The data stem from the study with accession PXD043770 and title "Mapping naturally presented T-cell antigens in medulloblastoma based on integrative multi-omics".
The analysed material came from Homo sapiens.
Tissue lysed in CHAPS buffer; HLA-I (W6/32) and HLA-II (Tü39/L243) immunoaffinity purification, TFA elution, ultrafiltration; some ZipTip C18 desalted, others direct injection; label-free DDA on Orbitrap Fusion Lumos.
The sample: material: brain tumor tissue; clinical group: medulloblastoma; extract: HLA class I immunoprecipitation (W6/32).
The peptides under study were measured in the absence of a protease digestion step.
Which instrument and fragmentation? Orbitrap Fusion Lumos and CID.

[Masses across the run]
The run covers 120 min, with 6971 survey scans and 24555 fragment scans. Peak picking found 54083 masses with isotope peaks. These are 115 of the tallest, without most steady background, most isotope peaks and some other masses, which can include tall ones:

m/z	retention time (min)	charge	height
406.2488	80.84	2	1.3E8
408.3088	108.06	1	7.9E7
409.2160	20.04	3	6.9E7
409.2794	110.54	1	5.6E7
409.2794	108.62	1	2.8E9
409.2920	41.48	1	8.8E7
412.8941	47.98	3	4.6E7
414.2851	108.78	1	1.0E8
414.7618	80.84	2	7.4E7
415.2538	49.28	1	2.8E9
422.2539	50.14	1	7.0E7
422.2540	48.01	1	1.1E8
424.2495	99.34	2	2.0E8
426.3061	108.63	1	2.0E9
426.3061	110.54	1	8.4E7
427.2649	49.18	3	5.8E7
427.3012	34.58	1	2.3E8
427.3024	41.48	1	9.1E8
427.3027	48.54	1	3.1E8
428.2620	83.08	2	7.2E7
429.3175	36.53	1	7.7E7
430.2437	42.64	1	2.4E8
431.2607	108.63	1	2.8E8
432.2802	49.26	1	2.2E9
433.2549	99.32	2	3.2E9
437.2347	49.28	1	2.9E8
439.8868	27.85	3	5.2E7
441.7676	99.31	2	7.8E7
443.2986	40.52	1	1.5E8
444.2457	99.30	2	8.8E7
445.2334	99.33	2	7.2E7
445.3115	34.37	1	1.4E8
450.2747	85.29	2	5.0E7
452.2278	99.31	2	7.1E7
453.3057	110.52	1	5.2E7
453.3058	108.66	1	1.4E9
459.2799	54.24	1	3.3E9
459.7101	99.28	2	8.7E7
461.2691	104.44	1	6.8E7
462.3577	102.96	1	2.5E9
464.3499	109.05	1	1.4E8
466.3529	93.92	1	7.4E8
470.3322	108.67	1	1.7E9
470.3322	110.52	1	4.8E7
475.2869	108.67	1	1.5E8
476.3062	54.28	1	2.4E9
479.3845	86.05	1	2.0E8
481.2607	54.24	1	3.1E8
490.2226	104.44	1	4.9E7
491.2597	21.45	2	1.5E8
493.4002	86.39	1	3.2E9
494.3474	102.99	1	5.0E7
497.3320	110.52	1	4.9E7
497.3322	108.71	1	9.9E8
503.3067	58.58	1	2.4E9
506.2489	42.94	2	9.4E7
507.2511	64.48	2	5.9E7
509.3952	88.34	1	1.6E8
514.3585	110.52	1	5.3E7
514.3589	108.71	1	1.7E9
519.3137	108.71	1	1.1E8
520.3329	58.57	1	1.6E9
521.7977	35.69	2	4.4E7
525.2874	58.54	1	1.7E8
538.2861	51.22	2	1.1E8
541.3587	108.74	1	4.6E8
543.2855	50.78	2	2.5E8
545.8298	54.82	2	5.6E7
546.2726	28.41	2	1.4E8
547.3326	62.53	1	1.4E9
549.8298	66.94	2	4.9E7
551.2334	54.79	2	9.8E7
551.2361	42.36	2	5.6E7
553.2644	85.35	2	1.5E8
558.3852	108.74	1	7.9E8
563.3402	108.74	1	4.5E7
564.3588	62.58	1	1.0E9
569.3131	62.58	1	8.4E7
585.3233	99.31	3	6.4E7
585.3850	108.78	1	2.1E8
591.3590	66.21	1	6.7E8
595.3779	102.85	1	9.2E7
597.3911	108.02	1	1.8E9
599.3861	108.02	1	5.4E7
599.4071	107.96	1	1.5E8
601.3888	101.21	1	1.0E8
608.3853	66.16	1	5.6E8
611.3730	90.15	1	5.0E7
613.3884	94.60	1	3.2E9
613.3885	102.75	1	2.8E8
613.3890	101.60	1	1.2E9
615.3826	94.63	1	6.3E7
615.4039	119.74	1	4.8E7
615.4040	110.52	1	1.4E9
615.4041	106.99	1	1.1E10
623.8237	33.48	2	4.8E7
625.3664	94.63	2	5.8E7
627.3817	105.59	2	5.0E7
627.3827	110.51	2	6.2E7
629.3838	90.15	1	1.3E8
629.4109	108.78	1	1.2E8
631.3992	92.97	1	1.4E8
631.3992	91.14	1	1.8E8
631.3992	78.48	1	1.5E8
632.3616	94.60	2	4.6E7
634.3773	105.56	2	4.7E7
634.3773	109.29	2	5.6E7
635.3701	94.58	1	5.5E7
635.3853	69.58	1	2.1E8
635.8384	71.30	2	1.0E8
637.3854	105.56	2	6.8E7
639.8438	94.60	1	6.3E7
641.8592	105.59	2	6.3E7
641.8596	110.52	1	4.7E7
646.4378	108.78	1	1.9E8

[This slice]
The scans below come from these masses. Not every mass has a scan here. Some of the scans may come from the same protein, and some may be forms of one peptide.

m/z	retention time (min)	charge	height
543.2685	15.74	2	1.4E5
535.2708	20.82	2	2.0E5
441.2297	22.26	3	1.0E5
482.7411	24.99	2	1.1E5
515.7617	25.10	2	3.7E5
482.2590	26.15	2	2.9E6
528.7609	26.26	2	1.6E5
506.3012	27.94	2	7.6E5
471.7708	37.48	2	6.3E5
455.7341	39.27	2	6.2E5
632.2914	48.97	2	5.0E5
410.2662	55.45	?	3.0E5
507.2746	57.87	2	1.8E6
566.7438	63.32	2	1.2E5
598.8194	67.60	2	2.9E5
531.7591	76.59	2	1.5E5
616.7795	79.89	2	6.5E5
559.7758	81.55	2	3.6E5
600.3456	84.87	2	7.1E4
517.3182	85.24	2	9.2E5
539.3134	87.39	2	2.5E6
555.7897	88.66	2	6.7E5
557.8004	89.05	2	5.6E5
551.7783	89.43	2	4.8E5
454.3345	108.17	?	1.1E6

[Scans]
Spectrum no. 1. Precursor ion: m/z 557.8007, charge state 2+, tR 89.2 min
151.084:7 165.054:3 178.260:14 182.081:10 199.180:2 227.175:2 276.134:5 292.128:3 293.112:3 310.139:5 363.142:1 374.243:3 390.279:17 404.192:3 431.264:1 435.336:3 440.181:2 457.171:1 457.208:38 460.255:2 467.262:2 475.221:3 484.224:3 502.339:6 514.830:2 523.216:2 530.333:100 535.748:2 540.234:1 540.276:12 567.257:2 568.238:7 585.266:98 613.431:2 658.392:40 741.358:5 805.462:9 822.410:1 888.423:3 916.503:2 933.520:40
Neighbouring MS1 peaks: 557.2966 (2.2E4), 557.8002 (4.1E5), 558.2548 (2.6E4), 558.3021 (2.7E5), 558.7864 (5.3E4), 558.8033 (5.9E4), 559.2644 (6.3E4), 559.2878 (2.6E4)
Fragment annotation: 530.333 -> b5; 585.266 -> y4; 933.520 -> b8; 658.392 -> b6; 457.208 -> y3; 182.081 -> y1; 805.462 -> b7; 568.238 -> y4-NH3; 502.339 -> a5; 741.358 -> y6; 276.134 -> internal QF; 310.139 -> y2; 292.128 -> y2-H2O; 374.243 -> b3; 293.112 -> y2-NH3; 404.192 -> internal QFQ; 888.423 -> y7; 567.257 -> y4-H2O; 227.175 -> b2; 440.181 -> y3-NH3; 199.180 -> a2; 431.264 -> b4
Suggested sequence: LLFGVQFQY - confident, 99%
Protein: Prostaglandin G/H synthase 1 (PTGS1, P23219)

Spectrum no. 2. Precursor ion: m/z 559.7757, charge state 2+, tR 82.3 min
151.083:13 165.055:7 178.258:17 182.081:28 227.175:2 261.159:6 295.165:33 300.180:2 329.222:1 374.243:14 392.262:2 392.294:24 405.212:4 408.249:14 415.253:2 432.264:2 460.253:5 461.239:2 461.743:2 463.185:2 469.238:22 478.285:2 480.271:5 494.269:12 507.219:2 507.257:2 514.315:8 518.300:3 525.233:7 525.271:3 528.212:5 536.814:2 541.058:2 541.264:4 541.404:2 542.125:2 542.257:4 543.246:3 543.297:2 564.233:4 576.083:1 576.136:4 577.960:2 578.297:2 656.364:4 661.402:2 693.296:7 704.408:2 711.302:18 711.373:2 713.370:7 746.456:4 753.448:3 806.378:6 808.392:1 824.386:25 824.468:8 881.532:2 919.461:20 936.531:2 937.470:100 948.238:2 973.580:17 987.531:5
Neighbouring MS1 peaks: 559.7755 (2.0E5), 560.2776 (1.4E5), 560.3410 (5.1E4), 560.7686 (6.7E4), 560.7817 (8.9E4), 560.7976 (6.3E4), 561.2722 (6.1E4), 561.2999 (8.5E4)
Fragment annotation: 937.470 -> b8; 295.165 -> y2; 182.081 -> y1; 824.386 -> b7; 919.461 -> b8-H2O; 711.302 -> b6; 374.243 -> internal FLL; 408.249 -> y3; 693.296 -> b6-H2O; 806.378 -> b7-H2O; 261.159 -> internal FL; 564.233 -> b5; 656.364 -> y5; 227.175 -> internal LL; 463.185 -> b4
Suggested sequence: SVM(+15.99)ETFLLY - confident, 99%
Protein: Mitogen-activated protein kinase kinase kinase 6 (MAP3K6, O95382)

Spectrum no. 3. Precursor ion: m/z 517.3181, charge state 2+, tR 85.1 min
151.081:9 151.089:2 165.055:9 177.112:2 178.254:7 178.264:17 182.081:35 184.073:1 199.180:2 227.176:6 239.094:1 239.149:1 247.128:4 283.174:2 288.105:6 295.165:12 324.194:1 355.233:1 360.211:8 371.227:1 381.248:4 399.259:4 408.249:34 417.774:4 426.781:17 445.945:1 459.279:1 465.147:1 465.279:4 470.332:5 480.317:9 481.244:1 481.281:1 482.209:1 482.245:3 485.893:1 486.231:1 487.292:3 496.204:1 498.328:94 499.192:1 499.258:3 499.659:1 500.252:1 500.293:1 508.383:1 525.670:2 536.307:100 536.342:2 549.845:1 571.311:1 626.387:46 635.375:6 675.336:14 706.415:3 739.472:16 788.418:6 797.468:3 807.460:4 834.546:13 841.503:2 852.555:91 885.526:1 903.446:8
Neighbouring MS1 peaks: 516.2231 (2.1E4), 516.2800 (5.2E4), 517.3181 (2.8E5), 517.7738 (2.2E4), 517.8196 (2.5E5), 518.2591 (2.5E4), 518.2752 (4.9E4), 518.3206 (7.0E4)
Fragment annotation: 536.307 -> y4; 498.328 -> b5; 852.555 -> b8; 626.387 -> b6; 182.081 -> y1; 408.249 -> y3; 739.472 -> b7; 834.546 -> b8-H2O; 295.165 -> y2; 480.317 -> b5-H2O; 227.176 -> b2; 635.375 -> y5; 470.332 -> a5; 399.259 -> b4; 807.460 -> y7; 381.248 -> b4-H2O; 706.415 -> y6; 199.180 -> a2; 355.233 -> internal QLL
Suggested sequence: LLTAVQLLY - confident, 99%
Protein: Nucleolar pre-ribosomal-associated protein 1 (URB1, O60287)

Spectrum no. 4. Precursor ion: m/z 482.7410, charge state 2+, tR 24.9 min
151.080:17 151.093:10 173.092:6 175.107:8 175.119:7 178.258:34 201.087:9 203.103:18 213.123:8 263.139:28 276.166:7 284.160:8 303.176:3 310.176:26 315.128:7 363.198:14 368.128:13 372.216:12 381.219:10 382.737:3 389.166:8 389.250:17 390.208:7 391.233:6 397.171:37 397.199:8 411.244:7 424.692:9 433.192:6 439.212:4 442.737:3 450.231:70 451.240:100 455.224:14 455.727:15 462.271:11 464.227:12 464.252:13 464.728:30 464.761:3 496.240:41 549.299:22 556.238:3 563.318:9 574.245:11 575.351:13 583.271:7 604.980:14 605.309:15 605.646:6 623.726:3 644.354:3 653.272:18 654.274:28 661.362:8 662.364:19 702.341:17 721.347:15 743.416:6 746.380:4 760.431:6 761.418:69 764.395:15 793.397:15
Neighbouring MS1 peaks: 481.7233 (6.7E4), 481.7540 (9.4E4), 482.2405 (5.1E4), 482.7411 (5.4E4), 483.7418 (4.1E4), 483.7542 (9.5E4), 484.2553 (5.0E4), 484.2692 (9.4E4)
Fragment annotation: 263.139 -> y2; 702.341 -> b7; 764.395 -> y7; 462.271 -> y4; 574.245 -> b6; 563.318 -> y5; 201.087 -> b2; 315.128 -> b3; 391.233 -> y3; 173.092 -> a2; 746.380 -> y7-H2O; 556.238 -> b6-H2O
Suggested sequence: AENSTAKPF - probable, 90%
Protein: Proline-rich basic protein 1 (PROB1, E7EW31)
Another precursor seems to contribute: TTGESVITR, 2+, precursor 482.26. Ions: 175.119 -> y1; 203.103 -> b2; 276.166 -> y2; 389.166 -> b4; 389.250 -> y3; 575.351 -> y5; 761.418 -> y7

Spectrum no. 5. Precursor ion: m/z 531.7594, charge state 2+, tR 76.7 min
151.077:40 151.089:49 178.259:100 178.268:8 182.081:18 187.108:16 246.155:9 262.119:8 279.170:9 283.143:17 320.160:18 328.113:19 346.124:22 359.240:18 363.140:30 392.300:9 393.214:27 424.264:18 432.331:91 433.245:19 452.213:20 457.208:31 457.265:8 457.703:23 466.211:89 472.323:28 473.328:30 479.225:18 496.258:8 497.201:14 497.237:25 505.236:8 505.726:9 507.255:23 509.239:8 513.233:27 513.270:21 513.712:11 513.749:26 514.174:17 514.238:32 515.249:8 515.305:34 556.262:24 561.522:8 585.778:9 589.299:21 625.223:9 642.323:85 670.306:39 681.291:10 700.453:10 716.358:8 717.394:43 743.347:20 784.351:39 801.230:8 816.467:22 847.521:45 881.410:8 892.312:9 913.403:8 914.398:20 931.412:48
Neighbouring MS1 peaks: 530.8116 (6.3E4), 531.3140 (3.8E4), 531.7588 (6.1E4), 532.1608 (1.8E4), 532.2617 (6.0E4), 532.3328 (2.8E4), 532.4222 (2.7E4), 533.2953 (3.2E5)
Fragment annotation: 931.412 -> b8; 717.394 -> y6; 784.351 -> b7; 670.306 -> b6; 393.214 -> y3; 556.262 -> b5; 507.255 -> y4; 346.124 -> b3; 914.398 -> b8-NH3; 328.113 -> b3-H2O; 279.170 -> y2; 913.403 -> b8-H2O
Suggested sequence: EESPLNNFL - confident, 99%
Protein: GDP-fucose protein O-fucosyltransferase 4 (FUT11, Q495W5)

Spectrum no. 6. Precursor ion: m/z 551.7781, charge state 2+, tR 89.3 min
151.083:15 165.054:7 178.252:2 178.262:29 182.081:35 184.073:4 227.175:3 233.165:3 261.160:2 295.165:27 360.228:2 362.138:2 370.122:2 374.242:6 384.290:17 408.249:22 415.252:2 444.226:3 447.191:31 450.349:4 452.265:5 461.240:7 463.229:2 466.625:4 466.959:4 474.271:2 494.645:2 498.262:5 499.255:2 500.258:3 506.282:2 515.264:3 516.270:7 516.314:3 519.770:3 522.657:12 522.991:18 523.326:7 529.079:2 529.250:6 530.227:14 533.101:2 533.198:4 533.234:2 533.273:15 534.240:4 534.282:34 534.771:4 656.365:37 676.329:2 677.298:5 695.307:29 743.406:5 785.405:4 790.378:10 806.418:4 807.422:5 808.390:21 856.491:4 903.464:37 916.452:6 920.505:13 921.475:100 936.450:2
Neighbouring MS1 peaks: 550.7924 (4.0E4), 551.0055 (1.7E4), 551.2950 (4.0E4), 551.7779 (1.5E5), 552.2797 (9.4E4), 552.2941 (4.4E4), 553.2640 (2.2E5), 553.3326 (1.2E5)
Relative to scan 2, this peptide measures about 16.00 Da lighter. The peaks in common include that scan's y1, y2, y3 and y5. Shifted by that mass: scan 2's b4 to 447.191, b6 to 695.307, b7 to 808.390, b8 to 921.475.
Fragment annotation: 921.475 -> b8; 903.464 -> b8-H2O; 656.365 -> y5; 182.081 -> y1; 447.191 -> b4; 695.307 -> b6; 295.165 -> y2; 408.249 -> y3; 808.390 -> b7; 530.227 -> b5-H2O; 790.378 -> b7-H2O; 916.452 -> y7; 374.242 -> internal FLL; 677.298 -> b6-H2O; 785.405 -> y6; 233.165 -> internal FL-CO; 227.175 -> internal LL; 362.138 -> internal MET; 261.160 -> internal FL
Suggested sequence: SVMETFLLY - confident, 99%
Protein: Mitogen-activated protein kinase kinase kinase 6 (MAP3K6, O95382)

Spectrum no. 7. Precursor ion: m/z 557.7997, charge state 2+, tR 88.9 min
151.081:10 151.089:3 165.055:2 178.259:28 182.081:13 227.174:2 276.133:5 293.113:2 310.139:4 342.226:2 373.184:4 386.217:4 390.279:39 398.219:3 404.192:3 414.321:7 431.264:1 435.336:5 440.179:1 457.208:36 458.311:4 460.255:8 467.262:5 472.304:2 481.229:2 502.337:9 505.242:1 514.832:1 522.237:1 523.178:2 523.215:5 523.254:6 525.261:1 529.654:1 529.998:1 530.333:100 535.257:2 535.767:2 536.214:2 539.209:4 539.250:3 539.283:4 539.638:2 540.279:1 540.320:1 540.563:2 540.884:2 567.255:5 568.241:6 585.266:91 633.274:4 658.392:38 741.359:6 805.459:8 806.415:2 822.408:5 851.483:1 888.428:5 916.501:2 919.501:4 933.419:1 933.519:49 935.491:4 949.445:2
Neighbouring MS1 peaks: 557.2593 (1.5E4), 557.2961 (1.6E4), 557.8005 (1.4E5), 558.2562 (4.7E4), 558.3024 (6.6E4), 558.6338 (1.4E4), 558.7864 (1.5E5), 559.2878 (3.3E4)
Same precursor as scan 1 and at about the same time. Recurring here: scan 1's b7, b8, y1, y2, y3, y4, y6 and y7.
Fragment annotation: 530.333 -> b5; 585.266 -> y4; 933.519 -> b8; 658.392 -> b6; 457.208 -> y3; 182.081 -> y1; 502.337 -> a5; 805.459 -> b7; 741.359 -> y6; 568.241 -> y4-NH3; 888.428 -> y7; 276.133 -> internal QF; 567.255 -> y4-H2O; 310.139 -> y2; 404.192 -> internal QFQ; 916.501 -> b8-NH3; 227.174 -> b2; 293.113 -> y2-NH3; 431.264 -> b4; 440.179 -> y3-NH3
Suggested sequence: LLFGVQFQY - confident, 99%
Protein: Prostaglandin G/H synthase 1 (PTGS1, P23219)

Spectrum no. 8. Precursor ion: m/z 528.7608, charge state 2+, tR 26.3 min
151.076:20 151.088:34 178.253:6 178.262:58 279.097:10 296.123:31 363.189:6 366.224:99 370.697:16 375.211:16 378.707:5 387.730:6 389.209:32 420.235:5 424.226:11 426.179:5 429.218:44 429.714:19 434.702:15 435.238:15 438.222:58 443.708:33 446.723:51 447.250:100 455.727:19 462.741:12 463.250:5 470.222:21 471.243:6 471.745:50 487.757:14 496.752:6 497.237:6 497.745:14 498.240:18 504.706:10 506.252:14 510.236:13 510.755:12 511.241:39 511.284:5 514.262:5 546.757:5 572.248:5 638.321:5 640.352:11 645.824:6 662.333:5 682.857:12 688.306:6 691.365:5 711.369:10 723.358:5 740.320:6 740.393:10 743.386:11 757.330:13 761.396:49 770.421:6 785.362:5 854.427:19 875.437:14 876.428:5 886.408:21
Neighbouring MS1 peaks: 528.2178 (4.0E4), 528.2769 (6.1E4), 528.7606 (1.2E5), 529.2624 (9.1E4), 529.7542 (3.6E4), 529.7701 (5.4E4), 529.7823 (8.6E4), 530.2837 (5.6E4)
Fragment annotation: 438.222 -> b8++; 761.396 -> b7; 429.218 -> b8-H2O++; 443.708 -> y7++; 296.123 -> y2; 470.222 -> y8-H2O++; 886.408 -> y7; 429.714 -> b8-NH3++; 434.702 -> y7-H2O++; 875.437 -> b8; 743.386 -> b7-H2O; 279.097 -> y2-NH3; 662.333 -> b6; 638.321 -> y5; 785.362 -> y6
Suggested sequence: VATM(+15.99)RSVNY - confident, 99%
Protein: Conserved oligomeric Golgi complex subunit 7 (COG7, P83436)

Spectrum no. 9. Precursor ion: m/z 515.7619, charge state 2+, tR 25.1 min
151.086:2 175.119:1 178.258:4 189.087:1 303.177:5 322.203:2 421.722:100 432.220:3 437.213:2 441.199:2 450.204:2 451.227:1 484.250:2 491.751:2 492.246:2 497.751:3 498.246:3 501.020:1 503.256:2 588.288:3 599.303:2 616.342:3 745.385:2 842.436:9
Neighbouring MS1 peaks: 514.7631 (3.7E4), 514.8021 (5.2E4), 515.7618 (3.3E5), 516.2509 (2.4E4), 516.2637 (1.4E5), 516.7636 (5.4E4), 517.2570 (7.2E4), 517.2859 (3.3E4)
Fragment annotation: 421.722 -> y7++; 842.436 -> y7; 303.177 -> y2; 432.220 -> y3; 616.342 -> y5; 745.385 -> y6; 503.256 -> y4; 599.303 -> b6; 189.087 -> b2; 175.119 -> y1
Suggested sequence: STPEIAEQR - confident, 99%
Protein: COP9 signalosome complex subunit 1 (GPS1, Q13098)

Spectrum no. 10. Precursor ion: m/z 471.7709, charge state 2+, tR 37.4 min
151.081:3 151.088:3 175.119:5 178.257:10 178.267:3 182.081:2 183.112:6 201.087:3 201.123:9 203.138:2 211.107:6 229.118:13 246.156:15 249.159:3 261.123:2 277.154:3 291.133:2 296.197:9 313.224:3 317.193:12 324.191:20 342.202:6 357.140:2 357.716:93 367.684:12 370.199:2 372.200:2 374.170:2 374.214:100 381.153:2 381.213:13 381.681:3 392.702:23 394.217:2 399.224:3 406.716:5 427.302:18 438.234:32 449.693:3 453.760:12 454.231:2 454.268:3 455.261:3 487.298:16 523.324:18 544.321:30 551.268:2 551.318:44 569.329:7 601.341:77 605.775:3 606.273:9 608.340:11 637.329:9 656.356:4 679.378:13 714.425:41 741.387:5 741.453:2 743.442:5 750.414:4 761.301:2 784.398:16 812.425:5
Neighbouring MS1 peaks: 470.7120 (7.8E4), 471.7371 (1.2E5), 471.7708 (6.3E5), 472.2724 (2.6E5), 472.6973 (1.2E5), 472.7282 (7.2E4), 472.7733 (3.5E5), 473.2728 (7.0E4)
Fragment annotation: 374.214 -> y4; 357.716 -> y8++; 601.341 -> y7; 551.318 -> b6-H2O; 714.425 -> y8; 438.234 -> b5-H2O; 544.321 -> y6; 324.191 -> b3-H2O; 487.298 -> y5; 246.156 -> y2; 679.378 -> b8-H2O; 229.118 -> b2; 381.213 -> b4-H2O; 317.193 -> y3; 608.340 -> b7-H2O; 201.123 -> a2; 569.329 -> b6; 342.202 -> b3; 211.107 -> b2-H2O; 175.119 -> y1; 750.414 -> b9-H2O; 399.224 -> b4
Suggested sequence: EVIGGLGAAR - confident, 99%
Protein: Mitochondrial inner membrane m-AAA protease component paraplegin (SPG7, Q9UQ90)

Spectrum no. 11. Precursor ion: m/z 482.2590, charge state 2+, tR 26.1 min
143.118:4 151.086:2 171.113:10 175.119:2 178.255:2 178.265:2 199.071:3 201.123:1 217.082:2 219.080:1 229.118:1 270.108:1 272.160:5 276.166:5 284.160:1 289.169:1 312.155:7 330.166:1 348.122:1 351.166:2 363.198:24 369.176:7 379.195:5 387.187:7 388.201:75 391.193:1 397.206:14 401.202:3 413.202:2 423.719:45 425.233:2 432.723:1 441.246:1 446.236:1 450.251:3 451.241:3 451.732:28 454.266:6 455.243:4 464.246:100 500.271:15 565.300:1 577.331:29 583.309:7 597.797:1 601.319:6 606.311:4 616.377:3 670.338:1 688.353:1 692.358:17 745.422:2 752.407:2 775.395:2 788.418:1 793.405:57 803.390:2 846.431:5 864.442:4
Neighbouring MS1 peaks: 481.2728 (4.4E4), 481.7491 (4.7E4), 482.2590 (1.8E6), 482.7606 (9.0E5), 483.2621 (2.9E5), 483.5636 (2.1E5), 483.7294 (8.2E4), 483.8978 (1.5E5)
Fragment annotation: 464.246 -> y4; 388.201 -> y7-H2O++; 793.405 -> y7; 423.719 -> y8-H2O++; 577.331 -> y5; 363.198 -> y3; 692.358 -> y6; 500.271 -> b5; 397.206 -> y7++; 171.113 -> b2; 312.155 -> internal TDI-H2O; 369.176 -> b4-H2O; 583.309 -> b6-H2O; 387.187 -> b4; 601.319 -> b6; 846.431 -> y8-H2O; 276.166 -> y2; 272.160 -> b3; 864.442 -> y8; 143.118 -> a2; 401.202 -> internal ATDI; 199.071 -> internal TD-H2O; 175.119 -> y1; 775.395 -> y7-H2O; 217.082 -> internal TD; 289.169 -> y5++; 688.353 -> b7; 432.723 -> y8++; 670.338 -> b7-H2O; 446.236 -> y4-H2O; 201.123 -> internal DI-CO; 330.166 -> internal TDI; 229.118 -> internal DI
Suggested sequence: VATDITSTR - confident, 99%
Protein: Zinc finger CCCH-type antiviral protein 1 (ZC3HAV1, Q7Z2W4)

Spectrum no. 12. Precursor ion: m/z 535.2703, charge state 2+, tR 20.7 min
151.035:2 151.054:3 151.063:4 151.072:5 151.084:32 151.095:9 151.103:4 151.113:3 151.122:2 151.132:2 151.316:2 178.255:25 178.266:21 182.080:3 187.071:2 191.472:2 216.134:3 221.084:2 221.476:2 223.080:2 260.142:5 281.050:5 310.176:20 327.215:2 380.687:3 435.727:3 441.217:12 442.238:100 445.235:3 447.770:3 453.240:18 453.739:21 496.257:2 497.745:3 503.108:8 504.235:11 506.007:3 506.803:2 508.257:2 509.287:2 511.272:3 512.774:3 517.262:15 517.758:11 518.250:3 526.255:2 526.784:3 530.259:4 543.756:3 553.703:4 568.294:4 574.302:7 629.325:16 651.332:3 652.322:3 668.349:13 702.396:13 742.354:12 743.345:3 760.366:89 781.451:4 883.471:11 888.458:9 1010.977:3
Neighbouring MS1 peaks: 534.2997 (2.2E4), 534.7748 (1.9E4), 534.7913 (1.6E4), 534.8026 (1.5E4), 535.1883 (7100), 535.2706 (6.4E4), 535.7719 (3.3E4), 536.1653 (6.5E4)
Fragment annotation: 442.238 -> y7++; 760.366 -> b7; 310.176 -> y2; 629.325 -> b6; 668.349 -> y5; 441.217 -> y3; 742.354 -> b7-H2O; 883.471 -> y7; 888.458 -> b8; 260.142 -> internal MK; 530.259 -> b5; 743.345 -> b7-NH3; 216.134 -> internal SK; 435.727 -> b8-H2O++; 182.080 -> y1; 380.687 -> b7++; 187.071 -> b2
Suggested sequence: GESKQVMKY - confident, 99%
Protein: Utrophin (UTRN, P46939)

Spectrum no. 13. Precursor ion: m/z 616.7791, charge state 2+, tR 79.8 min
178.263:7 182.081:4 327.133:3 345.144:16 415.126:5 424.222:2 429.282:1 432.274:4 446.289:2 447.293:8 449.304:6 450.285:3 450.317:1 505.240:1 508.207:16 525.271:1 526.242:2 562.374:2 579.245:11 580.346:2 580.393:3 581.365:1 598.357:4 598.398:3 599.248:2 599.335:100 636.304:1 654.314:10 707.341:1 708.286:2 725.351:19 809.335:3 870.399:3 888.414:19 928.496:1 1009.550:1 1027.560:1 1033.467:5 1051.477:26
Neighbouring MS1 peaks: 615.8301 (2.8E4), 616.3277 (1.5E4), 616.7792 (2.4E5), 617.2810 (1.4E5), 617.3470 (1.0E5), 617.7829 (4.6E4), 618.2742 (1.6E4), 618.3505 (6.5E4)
Fragment annotation: 1051.477 -> b8; 888.414 -> b7; 725.351 -> b6; 508.207 -> y3; 345.144 -> y2; 579.245 -> y4; 654.314 -> b5; 1033.467 -> b8-H2O; 182.081 -> y1; 870.399 -> b7-H2O; 809.335 -> y6; 327.133 -> y2-H2O; 708.286 -> y5; 424.222 -> b3; 707.341 -> b6-H2O; 636.304 -> b5-H2O; 525.271 -> b4
Suggested sequence: YLFTEAYYY - confident, 99%
Protein: Transmembrane protein 161A (TMEM161A, Q9NX61)

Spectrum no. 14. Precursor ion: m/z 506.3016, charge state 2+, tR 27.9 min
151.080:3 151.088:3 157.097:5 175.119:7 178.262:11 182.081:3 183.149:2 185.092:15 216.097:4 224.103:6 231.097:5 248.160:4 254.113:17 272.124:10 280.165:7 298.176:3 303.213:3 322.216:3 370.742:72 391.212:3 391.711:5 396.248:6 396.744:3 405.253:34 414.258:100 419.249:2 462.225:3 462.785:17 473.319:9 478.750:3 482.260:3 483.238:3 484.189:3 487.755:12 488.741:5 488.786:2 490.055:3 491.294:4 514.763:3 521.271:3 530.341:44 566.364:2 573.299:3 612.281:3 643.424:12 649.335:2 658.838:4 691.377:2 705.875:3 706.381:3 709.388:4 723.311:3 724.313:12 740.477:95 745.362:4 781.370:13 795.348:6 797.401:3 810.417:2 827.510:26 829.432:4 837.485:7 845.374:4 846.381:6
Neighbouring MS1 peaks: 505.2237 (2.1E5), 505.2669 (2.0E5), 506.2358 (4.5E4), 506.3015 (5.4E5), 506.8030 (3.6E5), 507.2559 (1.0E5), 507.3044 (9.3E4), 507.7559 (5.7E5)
Fragment annotation: 414.258 -> y8++; 740.477 -> y7; 370.742 -> y7++; 530.341 -> y5; 405.253 -> y8-H2O++; 827.510 -> y8; 254.113 -> b3-H2O; 462.785 -> y9++; 185.092 -> b2; 643.424 -> y6; 272.124 -> b3; 473.319 -> y4; 837.485 -> b9; 280.165 -> internal SPL-H2O; 175.119 -> y1; 157.097 -> a2; 709.388 -> b8; 322.216 -> y6++; 298.176 -> internal SPL; 521.271 -> b6-H2O; 303.213 -> y2; 482.260 -> b5; 419.249 -> b9++; 566.364 -> internal PLGGIK; 691.377 -> b8-H2O
Suggested sequence: SPSPLGGIKR - confident, 99%
Protein: 5'-3' exoribonuclease 2 (XRN2, Q9H0D6)

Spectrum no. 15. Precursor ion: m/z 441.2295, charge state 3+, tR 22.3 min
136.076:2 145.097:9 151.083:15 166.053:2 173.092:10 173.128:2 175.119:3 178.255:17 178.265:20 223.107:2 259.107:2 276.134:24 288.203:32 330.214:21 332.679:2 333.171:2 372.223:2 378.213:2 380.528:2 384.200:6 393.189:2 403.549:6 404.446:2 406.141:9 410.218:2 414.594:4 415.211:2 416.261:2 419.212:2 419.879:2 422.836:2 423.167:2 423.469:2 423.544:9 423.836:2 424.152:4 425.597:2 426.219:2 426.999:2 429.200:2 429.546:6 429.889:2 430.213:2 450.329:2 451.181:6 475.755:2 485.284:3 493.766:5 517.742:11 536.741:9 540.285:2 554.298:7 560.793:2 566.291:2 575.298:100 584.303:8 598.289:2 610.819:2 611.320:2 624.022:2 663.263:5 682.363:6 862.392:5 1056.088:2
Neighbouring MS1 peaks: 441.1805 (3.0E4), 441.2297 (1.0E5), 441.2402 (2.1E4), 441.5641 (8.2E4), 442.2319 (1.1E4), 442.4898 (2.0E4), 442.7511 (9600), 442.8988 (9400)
Fragment annotation: 575.298 -> y9++; 288.203 -> y2; 330.214 -> y5++; 517.742 -> b9++; 173.092 -> b2; 145.097 -> a2; 584.303 -> internal PDKKD; 451.181 -> b4; 493.766 -> y8++; 663.263 -> b6; 175.119 -> y1; 611.320 -> y10++ iso1; 610.819 -> y10++; 136.076 -> imm. Y; 566.291 -> y9-H2O++; 372.223 -> internal DKK
Suggested sequence: TAYDPDKKDLR - confident, 99%
Protein: Zinc finger protein 425 (ZNF425, Q6IV72)

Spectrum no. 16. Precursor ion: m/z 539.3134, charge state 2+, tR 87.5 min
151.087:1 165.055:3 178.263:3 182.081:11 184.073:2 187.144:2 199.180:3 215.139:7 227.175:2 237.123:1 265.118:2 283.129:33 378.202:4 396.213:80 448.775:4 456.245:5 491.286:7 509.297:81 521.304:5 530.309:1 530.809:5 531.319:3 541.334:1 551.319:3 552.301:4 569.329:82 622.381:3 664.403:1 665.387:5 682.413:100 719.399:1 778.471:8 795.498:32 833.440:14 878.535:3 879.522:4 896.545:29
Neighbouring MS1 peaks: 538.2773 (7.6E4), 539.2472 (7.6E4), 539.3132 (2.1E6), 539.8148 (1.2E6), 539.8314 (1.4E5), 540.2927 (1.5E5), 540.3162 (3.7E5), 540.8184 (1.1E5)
Fragment annotation: 682.413 -> b6; 569.329 -> b5; 509.297 -> y4; 396.213 -> y3; 283.129 -> y2; 795.498 -> b7; 896.545 -> b8; 833.440 -> y7-H2O; 182.081 -> y1; 778.471 -> b7-NH3; 215.139 -> internal LT; 491.286 -> y4-H2O; 665.387 -> b6-NH3; 456.245 -> b4; 378.202 -> y3-H2O; 879.522 -> b8-NH3; 552.301 -> b5-NH3; 878.535 -> b8-H2O; 199.180 -> a2; 551.319 -> b5-H2O; 622.381 -> y5; 227.175 -> b2; 187.144 -> internal LT-CO; 265.118 -> y2-H2O; 719.399 -> y6-H2O; 530.309 -> parent-H2O++; 664.403 -> b6-H2O; 541.334 -> a5
Suggested sequence: LLNDILLTY - confident, 99%
Protein: TBC1 domain family member 17 (TBC1D17, Q9HA65)

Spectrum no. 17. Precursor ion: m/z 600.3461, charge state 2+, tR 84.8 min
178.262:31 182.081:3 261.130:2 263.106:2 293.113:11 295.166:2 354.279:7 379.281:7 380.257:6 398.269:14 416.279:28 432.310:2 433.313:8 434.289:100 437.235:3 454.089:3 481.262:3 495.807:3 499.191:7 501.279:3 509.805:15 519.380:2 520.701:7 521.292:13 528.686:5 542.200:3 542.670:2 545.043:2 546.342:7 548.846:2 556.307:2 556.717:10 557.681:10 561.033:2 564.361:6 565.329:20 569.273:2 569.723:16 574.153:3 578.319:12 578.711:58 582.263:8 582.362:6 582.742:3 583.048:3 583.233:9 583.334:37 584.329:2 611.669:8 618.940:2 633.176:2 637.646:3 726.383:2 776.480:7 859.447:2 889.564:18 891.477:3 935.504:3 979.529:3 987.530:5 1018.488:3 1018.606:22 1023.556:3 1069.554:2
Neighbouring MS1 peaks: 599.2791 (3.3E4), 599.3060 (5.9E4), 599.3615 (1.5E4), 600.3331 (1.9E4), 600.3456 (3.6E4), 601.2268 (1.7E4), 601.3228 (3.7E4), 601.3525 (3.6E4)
Fragment annotation: 1018.606 -> b8; 889.564 -> b7; 509.805 -> b8++; 293.113 -> y2-H2O; 776.480 -> b6; 987.530 -> y7; 182.081 -> y1
Suggested sequence: LVLRFFLEY - probable, 90%
Protein: Transmembrane protein 161A (TMEM161A, Q9NX61)

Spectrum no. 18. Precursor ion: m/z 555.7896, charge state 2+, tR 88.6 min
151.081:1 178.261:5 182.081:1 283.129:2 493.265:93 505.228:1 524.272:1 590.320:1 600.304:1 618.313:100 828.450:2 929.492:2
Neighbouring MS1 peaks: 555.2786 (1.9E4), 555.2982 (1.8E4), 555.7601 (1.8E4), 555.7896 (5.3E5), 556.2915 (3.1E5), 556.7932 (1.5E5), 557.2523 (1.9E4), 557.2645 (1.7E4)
Fragment annotation: 618.313 -> b5; 493.265 -> y4; 828.450 -> b7; 929.492 -> b8; 283.129 -> y2; 600.304 -> b5-H2O; 590.320 -> a5; 182.081 -> y1; 505.228 -> b4
Suggested sequence: IEFDIPITY - confident, 99%
Protein: Ubiquitin-fold modifier-conjugating enzyme 1 (UFC1, Q9Y3C8)

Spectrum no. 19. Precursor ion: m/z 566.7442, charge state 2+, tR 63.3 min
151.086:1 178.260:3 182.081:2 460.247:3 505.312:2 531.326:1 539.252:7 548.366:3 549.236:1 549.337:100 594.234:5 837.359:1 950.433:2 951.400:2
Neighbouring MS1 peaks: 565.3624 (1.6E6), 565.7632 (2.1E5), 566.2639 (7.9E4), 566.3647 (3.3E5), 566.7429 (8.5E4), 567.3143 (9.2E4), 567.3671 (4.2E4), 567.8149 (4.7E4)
Fragment annotation: 539.252 -> y4; 594.234 -> b5; 182.081 -> y1; 951.400 -> b8
Suggested sequence: NYGMQPLM(+15.99)Y - probable, 90%
Protein: Cytosolic carboxypeptidase 1 (AGTPBP1, Q9UPW5)

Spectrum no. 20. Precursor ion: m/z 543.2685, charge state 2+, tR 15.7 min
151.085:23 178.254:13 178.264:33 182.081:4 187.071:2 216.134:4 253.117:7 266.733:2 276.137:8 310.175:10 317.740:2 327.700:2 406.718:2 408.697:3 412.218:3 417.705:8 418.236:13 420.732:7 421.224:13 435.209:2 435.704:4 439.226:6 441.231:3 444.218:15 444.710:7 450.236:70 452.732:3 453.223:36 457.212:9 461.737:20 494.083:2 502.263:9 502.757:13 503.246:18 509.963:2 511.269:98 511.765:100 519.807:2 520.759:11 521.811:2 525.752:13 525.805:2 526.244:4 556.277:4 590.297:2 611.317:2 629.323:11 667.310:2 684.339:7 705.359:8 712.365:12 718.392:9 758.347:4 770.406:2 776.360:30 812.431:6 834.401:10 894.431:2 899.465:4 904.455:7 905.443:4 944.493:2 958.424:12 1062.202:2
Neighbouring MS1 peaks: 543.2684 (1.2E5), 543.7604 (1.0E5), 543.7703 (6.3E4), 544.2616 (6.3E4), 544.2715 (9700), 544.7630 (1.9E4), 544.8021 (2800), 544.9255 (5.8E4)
Relative to scan 12, this peptide measures about 16.00 Da heavier. Shared peaks include that scan's b2, b6, y1 and y2. Shifted by that mass: that scan's b7 to 776.360, b8 to 904.455, y3 to 457.212, y5 to 684.339, y7 to 899.465.
Fragment annotation: 511.269 -> parent-CH4SO++; 450.236 -> y7++; 776.360 -> b7; 444.218 -> b8-NH3++; 418.236 -> y7-CH4SO++; 712.365 -> b7-CH4SO; 629.323 -> b6; 310.175 -> y2; 457.212 -> y3; 904.455 -> b8; 684.339 -> y5; 812.431 -> y6; 758.347 -> b7-H2O; 899.465 -> y7; 556.277 -> y4; 182.081 -> y1; 441.231 -> y7-H2O++; 452.732 -> b8++; 187.071 -> b2; 667.310 -> y5-NH3; 611.317 -> b6-H2O; 406.718 -> y6++
Suggested sequence: GESKQVM(+15.99)KY - confident, 99%
Protein: Utrophin (UTRN, P46939)

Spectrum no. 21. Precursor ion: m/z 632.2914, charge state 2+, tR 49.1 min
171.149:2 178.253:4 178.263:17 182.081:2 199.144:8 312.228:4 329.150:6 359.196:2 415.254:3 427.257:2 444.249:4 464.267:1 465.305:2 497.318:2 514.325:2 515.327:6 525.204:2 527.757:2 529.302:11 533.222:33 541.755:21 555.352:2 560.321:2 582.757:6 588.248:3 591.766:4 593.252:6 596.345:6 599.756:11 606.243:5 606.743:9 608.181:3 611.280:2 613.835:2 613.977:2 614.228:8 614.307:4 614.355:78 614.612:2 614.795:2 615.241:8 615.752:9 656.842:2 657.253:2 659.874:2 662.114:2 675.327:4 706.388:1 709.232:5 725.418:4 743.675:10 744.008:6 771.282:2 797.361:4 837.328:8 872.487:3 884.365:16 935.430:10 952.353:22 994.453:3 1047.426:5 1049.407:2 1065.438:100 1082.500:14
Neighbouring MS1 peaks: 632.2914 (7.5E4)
Fragment annotation: -
Suggested sequence: unknown

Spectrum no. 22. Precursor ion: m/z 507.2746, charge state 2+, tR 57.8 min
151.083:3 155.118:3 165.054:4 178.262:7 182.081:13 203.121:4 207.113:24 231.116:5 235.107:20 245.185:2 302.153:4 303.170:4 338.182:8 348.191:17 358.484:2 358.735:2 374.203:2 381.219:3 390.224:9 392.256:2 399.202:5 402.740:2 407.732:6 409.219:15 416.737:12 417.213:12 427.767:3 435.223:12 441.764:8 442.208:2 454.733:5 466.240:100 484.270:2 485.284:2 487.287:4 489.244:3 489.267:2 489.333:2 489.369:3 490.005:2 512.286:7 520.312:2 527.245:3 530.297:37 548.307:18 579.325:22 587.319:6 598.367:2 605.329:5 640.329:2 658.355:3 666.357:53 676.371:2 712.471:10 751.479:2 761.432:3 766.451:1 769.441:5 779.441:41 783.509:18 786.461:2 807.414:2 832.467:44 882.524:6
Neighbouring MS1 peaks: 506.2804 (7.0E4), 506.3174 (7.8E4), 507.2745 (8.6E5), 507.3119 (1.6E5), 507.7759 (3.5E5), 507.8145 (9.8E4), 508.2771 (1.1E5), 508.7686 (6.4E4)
Fragment annotation: 466.240 -> y4; 666.357 -> y6; 832.467 -> b8; 779.441 -> y7; 530.297 -> b5-H2O; 207.113 -> a2; 579.325 -> y5; 235.107 -> b2; 548.307 -> b5; 348.191 -> b3; 409.219 -> y3; 182.081 -> y1; 435.223 -> b4; 416.737 -> b8++; 417.213 -> b4-H2O; 390.224 -> y7++; 338.182 -> y2; 407.732 -> b8-H2O++; 587.319 -> b6-H2O; 605.329 -> b6; 761.432 -> y7-H2O; 381.219 -> y7-H2O++; 658.355 -> b7-H2O; 520.312 -> a5; 676.371 -> b7
Suggested sequence: SFLSIGARY - confident, 99%
Protein: Amidophosphoribosyltransferase (PPAT, Q06203)
Another precursor seems to contribute: VMAPRTLLL, 2+, precursor 507.31. Ions: 231.116 -> b2; 245.185 -> y2; 302.153 -> b3; 712.471 -> y6; 769.441 -> b7; 783.509 -> y7; 882.524 -> b8

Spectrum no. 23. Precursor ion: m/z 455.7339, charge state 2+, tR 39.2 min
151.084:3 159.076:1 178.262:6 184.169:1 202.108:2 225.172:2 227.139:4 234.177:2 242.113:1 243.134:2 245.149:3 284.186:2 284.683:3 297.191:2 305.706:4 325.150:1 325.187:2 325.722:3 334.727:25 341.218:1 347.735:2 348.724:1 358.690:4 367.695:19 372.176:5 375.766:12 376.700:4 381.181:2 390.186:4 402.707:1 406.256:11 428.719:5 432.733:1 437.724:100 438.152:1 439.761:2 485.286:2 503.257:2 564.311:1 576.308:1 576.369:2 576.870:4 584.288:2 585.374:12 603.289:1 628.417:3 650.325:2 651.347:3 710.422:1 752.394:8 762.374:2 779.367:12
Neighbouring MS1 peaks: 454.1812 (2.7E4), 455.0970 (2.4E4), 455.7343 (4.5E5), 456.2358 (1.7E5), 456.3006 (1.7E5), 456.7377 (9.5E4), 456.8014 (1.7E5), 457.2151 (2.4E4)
Fragment annotation: 367.695 -> y6-H2O++; 779.367 -> b7; 752.394 -> y6; 376.700 -> y6++; 390.186 -> b7++; 651.347 -> y5; 650.325 -> b6; 243.134 -> y2-H2O; 503.257 -> b5; 381.181 -> b7-H2O++; 564.311 -> y4; 159.076 -> b2; 242.113 -> b3-H2O
Suggested sequence: ASTSRFEL - confident, 98%
Protein: Cytochrome P450 26B1 (CYP26B1, Q9NR63)

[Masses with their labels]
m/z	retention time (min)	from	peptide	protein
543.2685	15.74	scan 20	GESKQVM(+15.99)KY	UTRN
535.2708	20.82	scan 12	GESKQVMKY	UTRN
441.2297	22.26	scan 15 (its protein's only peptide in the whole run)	TAYDPDKKDLR	ZNF425 (rests on one peptide)
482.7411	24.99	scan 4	AENSTAKPF	PROB1
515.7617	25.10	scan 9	STPEIAEQR	GPS1
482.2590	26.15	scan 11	VATDITSTR	ZC3HAV1
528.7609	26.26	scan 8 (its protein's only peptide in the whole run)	VATM(+15.99)RSVNY	COG7 (rests on one peptide)
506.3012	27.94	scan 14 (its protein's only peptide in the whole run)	SPSPLGGIKR	XRN2 (rests on one peptide)
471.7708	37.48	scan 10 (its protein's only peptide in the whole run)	EVIGGLGAAR	SPG7 (rests on one peptide)
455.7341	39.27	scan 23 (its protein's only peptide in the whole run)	ASTSRFEL	CYP26B1 (rests on one peptide)
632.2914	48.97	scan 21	unassigned	-
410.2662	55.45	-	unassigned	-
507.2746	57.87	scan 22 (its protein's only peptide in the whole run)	SFLSIGARY	PPAT (rests on one peptide)
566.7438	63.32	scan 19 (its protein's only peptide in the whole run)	NYGMQPLM(+15.99)Y	AGTPBP1 (rests on one peptide)
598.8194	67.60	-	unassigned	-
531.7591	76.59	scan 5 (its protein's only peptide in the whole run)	EESPLNNFL	FUT11 (rests on one peptide)
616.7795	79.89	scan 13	YLFTEAYYY	TMEM161A
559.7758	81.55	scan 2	SVM(+15.99)ETFLLY	MAP3K6
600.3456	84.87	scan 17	LVLRFFLEY	TMEM161A
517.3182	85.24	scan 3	LLTAVQLLY	URB1
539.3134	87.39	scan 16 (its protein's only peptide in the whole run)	LLNDILLTY	TBC1D17 (rests on one peptide)
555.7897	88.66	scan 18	IEFDIPITY	UFC1
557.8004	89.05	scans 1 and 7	LLFGVQFQY	PTGS1
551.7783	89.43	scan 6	SVMETFLLY	MAP3K6
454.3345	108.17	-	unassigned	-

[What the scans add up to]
- Scans 13 and 17: 2 peptides of Transmembrane protein 161A (TMEM161A, Q9NX61). These scans cover residues 95-103 and 117-125 of its 479 residues.